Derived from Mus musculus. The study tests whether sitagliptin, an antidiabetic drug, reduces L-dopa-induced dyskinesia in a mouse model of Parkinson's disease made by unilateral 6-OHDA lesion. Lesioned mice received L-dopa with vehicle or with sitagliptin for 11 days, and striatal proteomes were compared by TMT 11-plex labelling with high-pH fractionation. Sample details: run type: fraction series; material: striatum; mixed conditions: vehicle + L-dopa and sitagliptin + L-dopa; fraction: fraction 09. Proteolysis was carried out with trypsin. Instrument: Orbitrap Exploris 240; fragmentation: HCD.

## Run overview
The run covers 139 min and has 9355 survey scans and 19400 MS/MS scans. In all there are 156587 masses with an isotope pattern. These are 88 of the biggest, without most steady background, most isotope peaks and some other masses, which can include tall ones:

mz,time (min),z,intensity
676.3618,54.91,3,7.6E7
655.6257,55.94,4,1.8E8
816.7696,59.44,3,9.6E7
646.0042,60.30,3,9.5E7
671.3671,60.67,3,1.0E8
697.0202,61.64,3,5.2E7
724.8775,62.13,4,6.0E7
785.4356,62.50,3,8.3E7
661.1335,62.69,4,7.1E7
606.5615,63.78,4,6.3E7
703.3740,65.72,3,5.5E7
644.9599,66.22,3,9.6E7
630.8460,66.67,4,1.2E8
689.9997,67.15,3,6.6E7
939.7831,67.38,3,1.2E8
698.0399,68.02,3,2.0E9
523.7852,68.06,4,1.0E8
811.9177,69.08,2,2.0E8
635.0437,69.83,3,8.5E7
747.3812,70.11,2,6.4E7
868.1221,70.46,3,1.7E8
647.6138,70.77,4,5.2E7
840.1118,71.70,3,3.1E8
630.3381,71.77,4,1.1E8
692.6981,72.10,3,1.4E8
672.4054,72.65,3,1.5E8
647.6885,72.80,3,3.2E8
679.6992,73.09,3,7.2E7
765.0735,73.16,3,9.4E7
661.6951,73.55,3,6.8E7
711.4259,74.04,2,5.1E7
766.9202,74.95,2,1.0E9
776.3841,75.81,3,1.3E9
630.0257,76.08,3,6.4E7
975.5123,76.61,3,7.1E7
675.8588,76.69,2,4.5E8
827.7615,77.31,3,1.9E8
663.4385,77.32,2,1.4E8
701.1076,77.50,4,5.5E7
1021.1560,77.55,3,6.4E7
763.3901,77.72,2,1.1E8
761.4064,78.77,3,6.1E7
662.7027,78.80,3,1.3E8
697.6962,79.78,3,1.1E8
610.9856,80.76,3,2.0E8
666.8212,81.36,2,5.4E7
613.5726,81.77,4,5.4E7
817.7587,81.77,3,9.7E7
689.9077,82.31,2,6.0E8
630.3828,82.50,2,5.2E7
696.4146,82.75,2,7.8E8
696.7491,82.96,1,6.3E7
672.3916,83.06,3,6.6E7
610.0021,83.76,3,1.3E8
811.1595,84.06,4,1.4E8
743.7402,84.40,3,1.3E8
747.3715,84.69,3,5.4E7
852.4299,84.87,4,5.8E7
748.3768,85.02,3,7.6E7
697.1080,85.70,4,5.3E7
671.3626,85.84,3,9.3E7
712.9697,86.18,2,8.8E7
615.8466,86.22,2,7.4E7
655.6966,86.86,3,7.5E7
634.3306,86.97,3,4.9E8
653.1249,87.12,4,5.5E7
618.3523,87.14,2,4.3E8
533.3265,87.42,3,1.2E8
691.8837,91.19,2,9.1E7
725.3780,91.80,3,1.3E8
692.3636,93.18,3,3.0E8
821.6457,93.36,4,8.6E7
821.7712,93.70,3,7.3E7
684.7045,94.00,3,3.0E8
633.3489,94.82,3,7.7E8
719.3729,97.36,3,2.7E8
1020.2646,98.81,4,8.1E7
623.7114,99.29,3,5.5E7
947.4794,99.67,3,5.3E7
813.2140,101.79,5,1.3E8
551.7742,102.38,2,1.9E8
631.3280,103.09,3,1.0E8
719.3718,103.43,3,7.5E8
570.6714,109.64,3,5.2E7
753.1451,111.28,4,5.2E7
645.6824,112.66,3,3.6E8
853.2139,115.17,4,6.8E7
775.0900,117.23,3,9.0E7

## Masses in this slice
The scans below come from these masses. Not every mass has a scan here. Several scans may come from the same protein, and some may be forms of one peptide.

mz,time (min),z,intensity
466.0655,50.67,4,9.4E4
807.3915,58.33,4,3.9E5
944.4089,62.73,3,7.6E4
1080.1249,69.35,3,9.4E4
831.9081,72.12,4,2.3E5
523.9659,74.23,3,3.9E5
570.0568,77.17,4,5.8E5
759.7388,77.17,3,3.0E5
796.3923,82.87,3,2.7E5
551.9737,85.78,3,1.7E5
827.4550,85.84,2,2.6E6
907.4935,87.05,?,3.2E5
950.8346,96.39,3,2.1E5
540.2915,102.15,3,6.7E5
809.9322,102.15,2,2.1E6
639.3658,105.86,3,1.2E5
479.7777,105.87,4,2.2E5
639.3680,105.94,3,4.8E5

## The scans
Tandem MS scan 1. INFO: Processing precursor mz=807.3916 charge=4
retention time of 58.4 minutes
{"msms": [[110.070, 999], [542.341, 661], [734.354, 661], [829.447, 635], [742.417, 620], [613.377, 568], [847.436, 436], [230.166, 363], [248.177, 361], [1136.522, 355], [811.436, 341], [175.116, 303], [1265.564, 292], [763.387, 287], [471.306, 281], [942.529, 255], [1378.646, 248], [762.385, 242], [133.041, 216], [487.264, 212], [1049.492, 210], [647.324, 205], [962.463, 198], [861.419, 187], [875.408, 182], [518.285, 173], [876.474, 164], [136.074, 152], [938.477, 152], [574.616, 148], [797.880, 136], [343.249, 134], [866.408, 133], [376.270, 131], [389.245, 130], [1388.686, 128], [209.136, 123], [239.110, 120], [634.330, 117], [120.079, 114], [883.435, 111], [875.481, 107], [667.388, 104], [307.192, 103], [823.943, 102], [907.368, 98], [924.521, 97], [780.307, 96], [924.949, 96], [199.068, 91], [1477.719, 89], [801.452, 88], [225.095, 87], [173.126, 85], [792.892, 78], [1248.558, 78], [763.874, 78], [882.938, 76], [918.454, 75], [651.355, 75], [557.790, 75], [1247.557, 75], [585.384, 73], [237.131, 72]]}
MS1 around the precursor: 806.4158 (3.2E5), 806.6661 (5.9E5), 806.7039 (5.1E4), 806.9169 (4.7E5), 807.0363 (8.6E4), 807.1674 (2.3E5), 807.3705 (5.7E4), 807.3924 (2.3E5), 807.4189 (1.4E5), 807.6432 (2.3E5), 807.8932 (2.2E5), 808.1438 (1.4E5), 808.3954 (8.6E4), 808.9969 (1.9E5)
Best candidate: (tmt)-LQAAESLC(cam)SAQHSHVIESSDLSEETIR (near certain)
From: CAP-Gly domain-containing linker protein 2 (Clip2, Q9Z0H8)
What each peak is:
* 110.070 = H immonium
* 133.041 = C(cam) immonium
* 175.116 = y1
* 209.136 = int HV-28
* 225.095 = int HS
* 230.166 = intact tag
* 237.131 = int HV
* 343.249 = b1
* 389.245 = y3
* 471.306 = b2
* 518.285 = y4
* 542.341 = b3
* 585.384 = a4
* 613.377 = b4
* 647.324 = y5
* 734.354 = y6
* 742.417 = b5
* 797.880 = b13-18^2
* 801.452 = a6
* 811.436 = b6-18
* 829.447 = b6
* 847.436 = y7
* 866.408 = b14-18^2
* 875.408 = b14^2
* 924.521 = b7-18
* 924.949 = b15^2
* 942.529 = b7
* 962.463 = y8
* 1049.492 = y9
* 1136.522 = y10
* 1247.557 = y11-18
* 1248.558 = y11-18 M+1
* 1265.564 = y11
* 1378.646 = y12
* 1388.686 = b11
* 1477.719 = y13

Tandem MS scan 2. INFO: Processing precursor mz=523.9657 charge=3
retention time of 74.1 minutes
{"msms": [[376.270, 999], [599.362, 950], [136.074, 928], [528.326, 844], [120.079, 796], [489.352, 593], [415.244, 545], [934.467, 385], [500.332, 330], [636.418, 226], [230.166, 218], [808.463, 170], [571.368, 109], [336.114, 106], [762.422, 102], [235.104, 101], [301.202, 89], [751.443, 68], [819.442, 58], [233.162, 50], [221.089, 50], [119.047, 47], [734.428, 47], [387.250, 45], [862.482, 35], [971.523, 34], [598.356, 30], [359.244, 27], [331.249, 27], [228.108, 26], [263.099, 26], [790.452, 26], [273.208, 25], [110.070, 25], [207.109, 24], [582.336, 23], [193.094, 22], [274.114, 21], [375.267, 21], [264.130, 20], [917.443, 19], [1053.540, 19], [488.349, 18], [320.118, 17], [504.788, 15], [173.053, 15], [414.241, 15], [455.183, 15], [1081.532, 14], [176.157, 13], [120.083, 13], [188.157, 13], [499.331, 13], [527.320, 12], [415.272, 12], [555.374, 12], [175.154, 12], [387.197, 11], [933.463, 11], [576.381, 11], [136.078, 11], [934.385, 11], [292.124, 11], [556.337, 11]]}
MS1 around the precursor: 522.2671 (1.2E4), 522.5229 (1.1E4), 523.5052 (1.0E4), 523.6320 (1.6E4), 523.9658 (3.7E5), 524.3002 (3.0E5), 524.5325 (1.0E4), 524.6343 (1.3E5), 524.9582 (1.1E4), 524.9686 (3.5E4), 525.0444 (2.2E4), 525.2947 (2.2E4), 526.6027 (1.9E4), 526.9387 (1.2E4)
Best candidate: (tmt)-ANLAYGDFIK(tmt) (near certain)
From: Membrane-associated phosphatidylinositol transfer protein 2 (Pitpnm2, Q6ZPQ6)
What each peak is:
* 120.079 = F immonium
* 136.074 = Y immonium
* 173.053 = int GD
* 193.094 = int YG-28
* 207.109 = int AY-28
* 221.089 = int YG
* 230.166 = intact tag
* 235.104 = int AY
* 263.099 = int DF
* 273.208 = a1
* 292.124 = int AYG
* 301.202 = b1
* 320.118 = int GDF
* 336.114 = int YGD
* 359.244 = y1-17
* 376.270 = y1
* 387.250 = a2
* 415.244 = b2
* 489.352 = y2
* 500.332 = a3
* 528.326 = b3
* 571.368 = a4
* 582.336 = b4-17
* 599.362 = b4
* 636.418 = y3
* 734.428 = a5
* 751.443 = y4
* 762.422 = b5
* 790.452 = y5-18
* 808.463 = y5
* 819.442 = b6
* 917.443 = b7-17
* 934.467 = b7
* 971.523 = y6
* 1053.540 = a8
* 1081.532 = b8

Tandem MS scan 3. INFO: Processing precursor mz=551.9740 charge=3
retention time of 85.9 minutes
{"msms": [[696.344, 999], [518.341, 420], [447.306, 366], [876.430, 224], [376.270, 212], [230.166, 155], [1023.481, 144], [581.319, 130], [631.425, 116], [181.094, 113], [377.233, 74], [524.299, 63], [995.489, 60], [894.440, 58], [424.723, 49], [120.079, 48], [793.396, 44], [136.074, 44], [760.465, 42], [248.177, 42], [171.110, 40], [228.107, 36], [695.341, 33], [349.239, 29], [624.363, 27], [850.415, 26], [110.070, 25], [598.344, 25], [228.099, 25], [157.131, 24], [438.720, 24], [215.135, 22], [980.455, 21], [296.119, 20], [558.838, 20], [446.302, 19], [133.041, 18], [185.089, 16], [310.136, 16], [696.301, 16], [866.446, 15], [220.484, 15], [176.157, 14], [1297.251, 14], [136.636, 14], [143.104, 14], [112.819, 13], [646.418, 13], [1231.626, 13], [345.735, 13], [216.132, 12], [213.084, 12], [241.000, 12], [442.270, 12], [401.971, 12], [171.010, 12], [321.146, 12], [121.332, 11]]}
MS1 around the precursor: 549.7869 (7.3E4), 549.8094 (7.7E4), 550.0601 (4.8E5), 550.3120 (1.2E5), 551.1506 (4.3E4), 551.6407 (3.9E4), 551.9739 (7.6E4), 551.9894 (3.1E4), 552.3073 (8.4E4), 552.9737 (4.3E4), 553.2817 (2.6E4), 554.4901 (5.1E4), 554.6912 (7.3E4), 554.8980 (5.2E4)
Best candidate: (tmt)-FFGDPTELAAK(tmt) (near certain)
From: Spectrin beta chain (Sptbn4, Q8VIE5)
What each peak is:
* 120.079 = F immonium
* 185.089 = int DP-28
* 213.084 = int DP
* 230.166 = intact tag
* 349.239 = a1
* 376.270 = y1
* 377.233 = b1
* 447.306 = y2
* 518.341 = y3
* 524.299 = b2
* 581.319 = b3
* 631.425 = y4
* 696.344 = b4
* 760.465 = y5
* 793.396 = b5
* 866.446 = a6
* 876.430 = b6-18
* 894.440 = b6
* 995.489 = a7
* 1023.481 = b7

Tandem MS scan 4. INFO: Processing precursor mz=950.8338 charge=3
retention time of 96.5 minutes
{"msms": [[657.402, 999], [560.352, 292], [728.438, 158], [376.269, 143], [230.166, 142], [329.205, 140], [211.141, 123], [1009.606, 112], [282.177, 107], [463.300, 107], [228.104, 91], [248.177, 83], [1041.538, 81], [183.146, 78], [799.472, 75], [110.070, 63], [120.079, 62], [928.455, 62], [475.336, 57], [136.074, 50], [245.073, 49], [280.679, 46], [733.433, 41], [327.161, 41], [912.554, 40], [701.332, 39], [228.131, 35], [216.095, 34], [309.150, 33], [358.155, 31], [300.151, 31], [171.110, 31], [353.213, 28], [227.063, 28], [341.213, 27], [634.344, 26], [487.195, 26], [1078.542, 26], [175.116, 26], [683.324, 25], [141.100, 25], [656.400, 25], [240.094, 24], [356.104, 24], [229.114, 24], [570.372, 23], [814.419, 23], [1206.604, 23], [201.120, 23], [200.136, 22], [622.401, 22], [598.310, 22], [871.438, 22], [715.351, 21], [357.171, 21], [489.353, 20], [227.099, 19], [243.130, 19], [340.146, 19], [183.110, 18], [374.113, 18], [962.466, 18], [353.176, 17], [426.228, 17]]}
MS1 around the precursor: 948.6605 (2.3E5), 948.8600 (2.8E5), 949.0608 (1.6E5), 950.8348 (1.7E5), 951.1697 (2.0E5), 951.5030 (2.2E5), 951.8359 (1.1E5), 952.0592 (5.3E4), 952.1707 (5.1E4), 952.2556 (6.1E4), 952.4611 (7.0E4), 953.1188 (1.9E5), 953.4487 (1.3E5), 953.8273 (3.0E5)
Best candidate: VASSVEQLNIIEDEVSQPLAAPPSK(tmt) (very likely)
From: Membrane-associated phosphatidylinositol transfer protein 2 (Pitpnm2, Q6ZPQ6)
What each peak is:
* 171.110 = b2
* 183.146 = int PL-28
* 200.136 = int LN-28
* 201.120 = int VE-28
* 211.141 = int PL
* 216.095 = int SQ
* 227.063 = int ED-18
* 228.131 = int LN
* 229.114 = int VE
* 230.166 = intact tag
* 243.130 = int IE
* 245.073 = int ED
* 280.679 = y3^2
* 282.177 = int PLA
* 327.161 = b4-18
* 329.205 = y4^2
* 340.146 = int IED-18
* 341.213 = int LNI
* 353.176 = int APPS
* 353.213 = int PLAA
* 356.104 = int EDE-18
* 357.171 = int VEQ
* 358.155 = int IED
* 374.113 = int EDE
* 376.269 = y1
* 426.228 = b5-18
* 463.300 = y2
* 487.195 = int IEDE
* 560.352 = y3
* 657.402 = y4
* 683.324 = b7-18
* 701.332 = b7
* 728.438 = y5
* 799.472 = y6
* 814.419 = b8
* 912.554 = y7
* 928.455 = b9
* 1009.606 = y8
* 1041.538 = b10

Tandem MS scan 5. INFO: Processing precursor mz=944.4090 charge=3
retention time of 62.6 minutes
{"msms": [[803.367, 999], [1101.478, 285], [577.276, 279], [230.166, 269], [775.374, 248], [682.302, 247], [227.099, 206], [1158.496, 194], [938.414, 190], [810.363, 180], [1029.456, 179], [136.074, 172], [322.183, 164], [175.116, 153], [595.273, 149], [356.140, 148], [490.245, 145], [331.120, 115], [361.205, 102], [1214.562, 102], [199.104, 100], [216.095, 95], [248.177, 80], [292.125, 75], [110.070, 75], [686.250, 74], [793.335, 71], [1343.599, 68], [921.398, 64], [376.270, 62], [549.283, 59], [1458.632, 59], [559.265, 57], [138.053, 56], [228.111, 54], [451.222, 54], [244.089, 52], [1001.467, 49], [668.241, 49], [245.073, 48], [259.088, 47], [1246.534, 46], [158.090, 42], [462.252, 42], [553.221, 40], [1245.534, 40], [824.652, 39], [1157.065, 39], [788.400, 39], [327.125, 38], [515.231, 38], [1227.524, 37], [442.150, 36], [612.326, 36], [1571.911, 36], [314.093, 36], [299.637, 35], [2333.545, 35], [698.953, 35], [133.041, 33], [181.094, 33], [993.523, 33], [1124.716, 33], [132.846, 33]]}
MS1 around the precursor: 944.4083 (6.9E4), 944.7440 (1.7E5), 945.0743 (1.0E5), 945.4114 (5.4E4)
Best candidate: (tmt)-MESPEPEESQDEIYQQSGSEFR (near certain)
From: Membrane-associated phosphatidylinositol transfer protein 2 (Pitpnm2, Q6ZPQ6)
What each peak is:
* 136.074 = Y immonium
* 158.090 = y1-17
* 175.116 = y1
* 199.104 = int PE-28
* 216.095 = int SQ
* 227.099 = int PE
* 230.166 = intact tag
* 244.089 = int QD
* 245.073 = int DE
* 259.088 = int EE
* 292.125 = int YQ
* 322.183 = y2
* 331.120 = int SQD
* 356.140 = int EPE
* 361.205 = b1
* 451.222 = y3
* 462.252 = a2
* 490.245 = b2
* 549.283 = a3
* 559.265 = b3-18
* 577.276 = b3
* 595.273 = y5
* 682.302 = y6
* 686.250 = int PEESQD
* 775.374 = a5
* 793.335 = y7-17
* 803.367 = b5
* 810.363 = y7
* 921.398 = y8-17
* 938.414 = y8
* 1001.467 = a7
* 1029.456 = b7
* 1101.478 = y9
* 1158.496 = b8
* 1214.562 = y10
* 1227.524 = b9-18
* 1245.534 = b9
* 1246.534 = b9 M+1
* 1343.599 = y11
* 1458.632 = y12

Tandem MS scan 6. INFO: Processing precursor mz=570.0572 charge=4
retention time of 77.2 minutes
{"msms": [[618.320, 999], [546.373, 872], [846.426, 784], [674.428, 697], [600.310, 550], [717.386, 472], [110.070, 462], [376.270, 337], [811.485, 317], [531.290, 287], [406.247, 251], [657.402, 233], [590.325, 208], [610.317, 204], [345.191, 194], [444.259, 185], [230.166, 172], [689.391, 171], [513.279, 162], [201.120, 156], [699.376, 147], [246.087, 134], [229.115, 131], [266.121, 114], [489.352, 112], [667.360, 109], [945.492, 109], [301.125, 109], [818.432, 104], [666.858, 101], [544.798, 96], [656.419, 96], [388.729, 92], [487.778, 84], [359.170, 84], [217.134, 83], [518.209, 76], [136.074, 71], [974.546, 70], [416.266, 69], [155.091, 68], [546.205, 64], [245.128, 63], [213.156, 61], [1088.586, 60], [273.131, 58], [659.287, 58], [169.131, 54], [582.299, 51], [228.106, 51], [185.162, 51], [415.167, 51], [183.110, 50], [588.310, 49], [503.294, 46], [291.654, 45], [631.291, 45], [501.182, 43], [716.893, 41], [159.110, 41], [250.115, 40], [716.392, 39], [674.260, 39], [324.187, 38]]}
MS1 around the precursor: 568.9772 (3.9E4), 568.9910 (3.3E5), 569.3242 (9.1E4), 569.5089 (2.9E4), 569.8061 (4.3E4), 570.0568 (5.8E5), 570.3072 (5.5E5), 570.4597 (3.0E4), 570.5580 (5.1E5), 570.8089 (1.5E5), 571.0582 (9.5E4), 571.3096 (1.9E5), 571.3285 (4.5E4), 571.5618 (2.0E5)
Best candidate: (tmt)-DVSSVEVLMNYHQGLK(tmt) (near certain)
From: Spectrin beta chain (Sptbn4, Q8VIE5)
What each peak is:
* 110.070 = H immonium
* 136.074 = Y immonium
* 185.162 = int VL-28
* 201.120 = int VE-28
* 213.156 = int VL
* 217.134 = int LM-28
* 229.115 = int VE
* 230.166 = intact tag
* 245.128 = int LM
* 246.087 = int MN
* 266.121 = int HQ
* 273.131 = int YH-28
* 301.125 = int YH
* 345.191 = b1
* 359.170 = int LMN
* 376.270 = y1
* 406.247 = y5^2
* 415.167 = int NYH
* 416.266 = a2
* 444.259 = b2
* 487.778 = y6^2
* 489.352 = y2
* 503.294 = a3
* 513.279 = b3-18
* 531.290 = b3
* 544.798 = y7^2
* 546.205 = int MNYH
* 546.373 = y3
* 590.325 = a4
* 600.310 = b4-18
* 610.317 = y8^2
* 618.320 = b4
* 656.419 = y4-18
* 657.402 = y4-17
* 666.858 = y9^2
* 667.360 = y9^2 M+1
* 674.428 = y4
* 689.391 = a5
* 699.376 = b5-18
* 716.392 = y10^2
* 716.893 = y10^2 M+1
* 717.386 = b5
* 811.485 = y5
* 818.432 = a6
* 846.426 = b6
* 945.492 = b7
* 974.546 = y6
* 1088.586 = y7

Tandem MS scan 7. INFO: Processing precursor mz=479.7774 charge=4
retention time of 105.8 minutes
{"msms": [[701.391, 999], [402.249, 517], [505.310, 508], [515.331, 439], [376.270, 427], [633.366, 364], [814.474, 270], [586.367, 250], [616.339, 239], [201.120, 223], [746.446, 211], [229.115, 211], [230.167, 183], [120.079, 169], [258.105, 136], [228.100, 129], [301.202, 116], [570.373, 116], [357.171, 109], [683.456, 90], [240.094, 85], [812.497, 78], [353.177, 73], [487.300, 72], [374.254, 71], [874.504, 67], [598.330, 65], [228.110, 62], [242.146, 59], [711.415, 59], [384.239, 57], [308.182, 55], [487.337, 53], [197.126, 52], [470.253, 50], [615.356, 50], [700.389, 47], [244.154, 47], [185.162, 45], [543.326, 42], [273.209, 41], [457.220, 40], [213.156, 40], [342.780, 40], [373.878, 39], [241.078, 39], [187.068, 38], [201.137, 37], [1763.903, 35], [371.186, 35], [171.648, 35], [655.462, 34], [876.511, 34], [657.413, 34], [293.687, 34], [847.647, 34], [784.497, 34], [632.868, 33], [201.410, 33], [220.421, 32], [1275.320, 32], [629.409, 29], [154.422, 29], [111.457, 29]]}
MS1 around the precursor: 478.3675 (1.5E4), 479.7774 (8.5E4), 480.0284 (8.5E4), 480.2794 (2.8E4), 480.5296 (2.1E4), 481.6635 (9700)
Best candidate: (tmt)-ATLADIVEQLQEK(tmt) (near certain)
From: Spectrin beta chain (Sptbn4, Q8VIE5)
What each peak is:
* 185.162 = int IV-28
* 187.068 = int AD
* 201.120 = int DI-28
* 213.156 = int IV
* 229.115 = int DI
* 230.167 = intact tag
* 240.094 = int EQ-18
* 242.146 = int QL
* 244.154 = y2-18^2
* 258.105 = int EQ
* 273.209 = a1
* 301.202 = b1
* 308.182 = y3-18^2
* 353.177 = int EQL-18
* 357.171 = int VEQ
* 371.186 = int EQL
* 374.254 = a2
* 376.270 = y1
* 384.239 = b2-18
* 402.249 = b2
* 457.220 = int DIVE
* 470.253 = int IVEQ
* 487.300 = y2-18
* 487.337 = a3
* 505.310 = y2
* 515.331 = b3
* 586.367 = b4
* 615.356 = y3-18
* 616.339 = y3-17
* 633.366 = y3
* 701.391 = b5
* 746.446 = y4
* 814.474 = b6
* 874.504 = y5

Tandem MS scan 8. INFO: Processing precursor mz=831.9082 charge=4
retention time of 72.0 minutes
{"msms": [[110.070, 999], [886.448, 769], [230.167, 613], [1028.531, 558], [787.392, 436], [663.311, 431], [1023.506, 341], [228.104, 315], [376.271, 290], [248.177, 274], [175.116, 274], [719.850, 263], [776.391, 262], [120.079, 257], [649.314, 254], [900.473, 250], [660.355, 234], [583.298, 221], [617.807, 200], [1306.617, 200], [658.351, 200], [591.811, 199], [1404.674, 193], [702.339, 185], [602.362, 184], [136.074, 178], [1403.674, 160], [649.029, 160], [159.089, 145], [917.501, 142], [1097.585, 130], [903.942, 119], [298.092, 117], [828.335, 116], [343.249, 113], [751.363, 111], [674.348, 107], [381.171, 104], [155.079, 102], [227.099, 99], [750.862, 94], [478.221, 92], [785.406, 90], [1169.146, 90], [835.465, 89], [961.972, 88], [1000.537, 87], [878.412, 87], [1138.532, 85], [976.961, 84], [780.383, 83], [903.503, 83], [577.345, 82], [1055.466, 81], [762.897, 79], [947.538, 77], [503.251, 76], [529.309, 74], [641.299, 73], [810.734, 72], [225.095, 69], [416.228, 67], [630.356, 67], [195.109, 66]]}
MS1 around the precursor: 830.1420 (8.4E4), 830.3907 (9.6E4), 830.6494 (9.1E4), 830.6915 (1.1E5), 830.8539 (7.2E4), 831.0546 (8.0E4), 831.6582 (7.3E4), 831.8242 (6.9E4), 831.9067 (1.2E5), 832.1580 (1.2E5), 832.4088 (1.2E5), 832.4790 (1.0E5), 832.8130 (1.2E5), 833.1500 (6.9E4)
Best candidate: (tmt)-GEIEELQHC(cam)LLQSGPPPADHPEAAETLR at M+1 (near certain)
From: CAP-Gly domain-containing linker protein 2 (Clip2, Q9Z0H8)
What each peak is:
* 110.070 = H immonium
* 155.079 = int GP
* 175.116 = y1
* 195.109 = int PP
* 227.099 = int PE
* 230.167 = intact tag
* 298.092 = int HC(cam)
* 381.171 = int PPAD
* 416.228 = b2
* 478.221 = int PPPAD
* 503.251 = y9-18^2
* 529.309 = b3
* 583.298 = b8^2
* 630.356 = a4
* 658.351 = b4
* 660.355 = y6
* 663.311 = b9^2
* 702.339 = y13^2
* 719.850 = b10^2
* 750.862 = y14^2
* 751.363 = y14^2 M+1
* 776.391 = b11^2
* 787.392 = b5
* 878.412 = y17-17^2
* 886.448 = y8
* 900.473 = b6
* 903.942 = b14-17^2
* 1000.537 = a7
* 1023.506 = y9
* 1028.531 = b7
* 1138.532 = y10
* 1306.617 = y12
* 1403.674 = y13
* 1404.674 = y13 M+1

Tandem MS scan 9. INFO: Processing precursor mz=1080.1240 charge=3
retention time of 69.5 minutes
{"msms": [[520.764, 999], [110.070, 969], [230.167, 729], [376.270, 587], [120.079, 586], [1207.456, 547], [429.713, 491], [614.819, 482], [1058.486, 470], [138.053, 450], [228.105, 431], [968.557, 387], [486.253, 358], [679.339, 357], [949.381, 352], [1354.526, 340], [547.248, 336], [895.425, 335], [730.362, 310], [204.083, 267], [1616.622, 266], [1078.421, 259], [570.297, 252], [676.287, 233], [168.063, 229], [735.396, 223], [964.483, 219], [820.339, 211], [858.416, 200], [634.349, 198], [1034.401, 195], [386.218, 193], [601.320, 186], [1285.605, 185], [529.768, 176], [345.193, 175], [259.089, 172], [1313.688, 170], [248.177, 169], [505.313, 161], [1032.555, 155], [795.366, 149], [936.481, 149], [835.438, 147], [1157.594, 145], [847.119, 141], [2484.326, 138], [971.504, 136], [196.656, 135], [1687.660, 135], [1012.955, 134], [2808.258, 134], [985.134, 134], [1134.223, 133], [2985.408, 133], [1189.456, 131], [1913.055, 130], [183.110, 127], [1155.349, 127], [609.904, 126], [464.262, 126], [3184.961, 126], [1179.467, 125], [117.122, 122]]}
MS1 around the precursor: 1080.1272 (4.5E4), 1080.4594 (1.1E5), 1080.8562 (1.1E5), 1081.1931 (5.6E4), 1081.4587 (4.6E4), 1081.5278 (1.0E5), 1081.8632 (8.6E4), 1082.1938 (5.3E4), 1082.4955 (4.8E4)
Best candidate: (tmt)-DSDEGSEEEFFDAHENLYC(cam)TEEK(tmt) (near certain)
From: Membrane-associated phosphatidylinositol transfer protein 2 (Pitpnm2, Q6ZPQ6)
What each peak is:
* 110.070 = H immonium
* 120.079 = F immonium
* 230.167 = intact tag
* 345.193 = b1
* 376.270 = y1
* 505.313 = y2
* 547.248 = b3
* 634.349 = y3
* 676.287 = b4
* 735.396 = y4
* 820.339 = b6
* 895.425 = y5
* 949.381 = b7
* 1034.401 = b16^2
* 1058.486 = y6
* 1078.421 = b8
* 1179.467 = a9
* 1189.456 = b9-18
* 1207.456 = b9
* 1285.605 = y8
* 1354.526 = b10
* 1616.622 = b12
* 1687.660 = b13

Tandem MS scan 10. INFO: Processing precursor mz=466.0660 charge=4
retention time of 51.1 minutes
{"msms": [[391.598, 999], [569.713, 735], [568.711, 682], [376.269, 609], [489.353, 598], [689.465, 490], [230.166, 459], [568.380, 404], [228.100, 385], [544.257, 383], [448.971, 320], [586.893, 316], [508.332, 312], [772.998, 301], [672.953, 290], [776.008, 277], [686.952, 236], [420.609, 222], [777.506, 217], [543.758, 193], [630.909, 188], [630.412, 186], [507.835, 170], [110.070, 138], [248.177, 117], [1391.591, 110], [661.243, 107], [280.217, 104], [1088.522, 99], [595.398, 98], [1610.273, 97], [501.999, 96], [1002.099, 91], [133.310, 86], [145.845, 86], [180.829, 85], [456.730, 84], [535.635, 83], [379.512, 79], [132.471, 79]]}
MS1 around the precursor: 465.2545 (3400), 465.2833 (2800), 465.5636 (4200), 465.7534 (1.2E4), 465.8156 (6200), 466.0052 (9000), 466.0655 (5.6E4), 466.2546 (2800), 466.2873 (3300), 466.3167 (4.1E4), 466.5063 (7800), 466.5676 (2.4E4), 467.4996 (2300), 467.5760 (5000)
Best candidate: (tmt)-K(tmt)K(tmt)IDSLLK(tmt) (toss-up); or (tmt)-K(tmt)K(tmt)LDSLIK(tmt) (long shot)
These differ only by I and L, which have the same mass.
From: CAP-Gly domain-containing linker protein 2 (Clip2, Q9Z0H8) (or a close relative), if the peptide is right
What each peak is (best match):
* 230.166 = intact tag
* 376.269 = y1
* 391.598 = b4^3
* 420.609 = b5^3
* 489.353 = y2
* 586.893 = b4^2
* 630.412 = b5^2
* 630.909 = b5^2 M+1
* 686.952 = b6^2
* 689.465 = y4

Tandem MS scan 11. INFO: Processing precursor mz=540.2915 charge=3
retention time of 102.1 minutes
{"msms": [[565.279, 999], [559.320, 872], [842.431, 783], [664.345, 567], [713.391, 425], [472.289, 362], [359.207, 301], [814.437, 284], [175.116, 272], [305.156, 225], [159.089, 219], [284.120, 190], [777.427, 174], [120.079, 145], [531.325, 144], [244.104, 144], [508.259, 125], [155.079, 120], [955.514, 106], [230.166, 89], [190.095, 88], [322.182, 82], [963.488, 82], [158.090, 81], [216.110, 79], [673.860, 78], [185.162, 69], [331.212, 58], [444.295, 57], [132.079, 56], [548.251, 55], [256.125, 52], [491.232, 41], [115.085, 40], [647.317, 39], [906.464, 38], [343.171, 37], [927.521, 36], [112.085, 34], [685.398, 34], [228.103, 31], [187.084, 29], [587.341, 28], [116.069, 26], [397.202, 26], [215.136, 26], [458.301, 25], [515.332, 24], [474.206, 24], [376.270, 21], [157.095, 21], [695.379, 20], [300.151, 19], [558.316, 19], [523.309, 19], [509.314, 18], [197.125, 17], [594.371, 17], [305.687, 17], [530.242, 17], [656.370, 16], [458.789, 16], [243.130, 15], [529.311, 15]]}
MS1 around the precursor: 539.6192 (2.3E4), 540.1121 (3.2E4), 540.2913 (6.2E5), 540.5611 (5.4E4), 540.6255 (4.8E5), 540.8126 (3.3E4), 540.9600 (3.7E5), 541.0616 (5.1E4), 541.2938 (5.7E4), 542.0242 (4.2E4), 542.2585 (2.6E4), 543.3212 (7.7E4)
Best candidate: (tmt)-ELSPGELVGWFR (near certain)
From: Cyclin-dependent kinase 5 activator 2 (Cdk5r2, O35926)
What each peak is:
* 112.085 = R-17 immonium
* 120.079 = F immonium
* 155.079 = int PG
* 157.095 = int VG
* 158.090 = y1-17
* 159.089 = W immonium
* 175.116 = y1
* 215.136 = int EL-28
* 216.110 = int GW-28
* 230.166 = intact tag
* 243.130 = int EL
* 244.104 = int GW
* 284.120 = int PGE
* 300.151 = int GEL
* 305.156 = y2-17
* 322.182 = y2
* 331.212 = a1
* 343.171 = int VGW
* 359.207 = b1
* 397.202 = int PGEL
* 444.295 = a2
* 472.289 = b2
* 491.232 = y3-17
* 508.259 = y3
* 531.325 = a3
* 548.251 = y4-17
* 559.320 = b3
* 565.279 = y4
* 647.317 = y5-17
* 656.370 = b4
* 664.345 = y5
* 685.398 = a5
* 695.379 = b5-18
* 713.391 = b5
* 777.427 = y6
* 814.437 = a6
* 842.431 = b6
* 906.464 = y7
* 927.521 = a7
* 955.514 = b7
* 963.488 = y8

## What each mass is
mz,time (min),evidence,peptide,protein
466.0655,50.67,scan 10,(tmt)-K(tmt)K(tmt)IDSLLK(tmt) (only a guess),"Clip2 (or a close relative), if the peptide is right"
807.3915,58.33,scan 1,(tmt)-LQAAESLC(cam)SAQHSHVIESSDLSEETIR,Clip2
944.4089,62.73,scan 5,(tmt)-MESPEPEESQDEIYQQSGSEFR,Pitpnm2
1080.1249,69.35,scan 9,(tmt)-DSDEGSEEEFFDAHENLYC(cam)TEEK(tmt),Pitpnm2
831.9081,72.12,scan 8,(tmt)-GEIEELQHC(cam)LLQSGPPPADHPEAAETLR at M+1,Clip2
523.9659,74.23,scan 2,(tmt)-ANLAYGDFIK(tmt),Pitpnm2
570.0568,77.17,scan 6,(tmt)-DVSSVEVLMNYHQGLK(tmt),Sptbn4
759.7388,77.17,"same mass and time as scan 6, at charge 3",(tmt)-DVSSVEVLMNYHQGLK(tmt),Sptbn4
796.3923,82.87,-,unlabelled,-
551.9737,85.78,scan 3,(tmt)-FFGDPTELAAK(tmt),Sptbn4
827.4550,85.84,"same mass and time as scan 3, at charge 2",(tmt)-FFGDPTELAAK(tmt),Sptbn4
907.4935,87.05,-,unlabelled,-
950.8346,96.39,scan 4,VASSVEQLNIIEDEVSQPLAAPPSK(tmt),Pitpnm2
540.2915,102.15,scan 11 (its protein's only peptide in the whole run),(tmt)-ELSPGELVGWFR,Cdk5r2 (rests on one peptide)
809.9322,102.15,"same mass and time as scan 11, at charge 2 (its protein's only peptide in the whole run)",(tmt)-ELSPGELVGWFR,Cdk5r2 (rests on one peptide)
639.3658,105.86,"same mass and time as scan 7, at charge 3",(tmt)-ATLADIVEQLQEK(tmt),Sptbn4
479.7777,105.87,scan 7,(tmt)-ATLADIVEQLQEK(tmt),Sptbn4
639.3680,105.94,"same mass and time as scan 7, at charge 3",(tmt)-ATLADIVEQLQEK(tmt),Sptbn4

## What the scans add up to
- Scans 1 and 8: 2 peptides of CAP-Gly domain-containing linker protein 2 (Clip2, Q9Z0H8). These scans cover residues 518-545 and 795-821 of its 1047 residues. Scan 10 may belong here too.
- Scans 2, 4, 5 and 9: 4 peptides of Membrane-associated phosphatidylinositol transfer protein 2 (Pitpnm2, Q6ZPQ6). These scans cover residues 333-355, 372-418 and 532-541 of its 1335 residues.
- Scans 3, 6 and 7: 3 peptides of Spectrin beta chain (Sptbn4, Q8VIE5). These scans cover residues 1969-1984, 2129-2139 and 2317-2329 of its 2561 residues.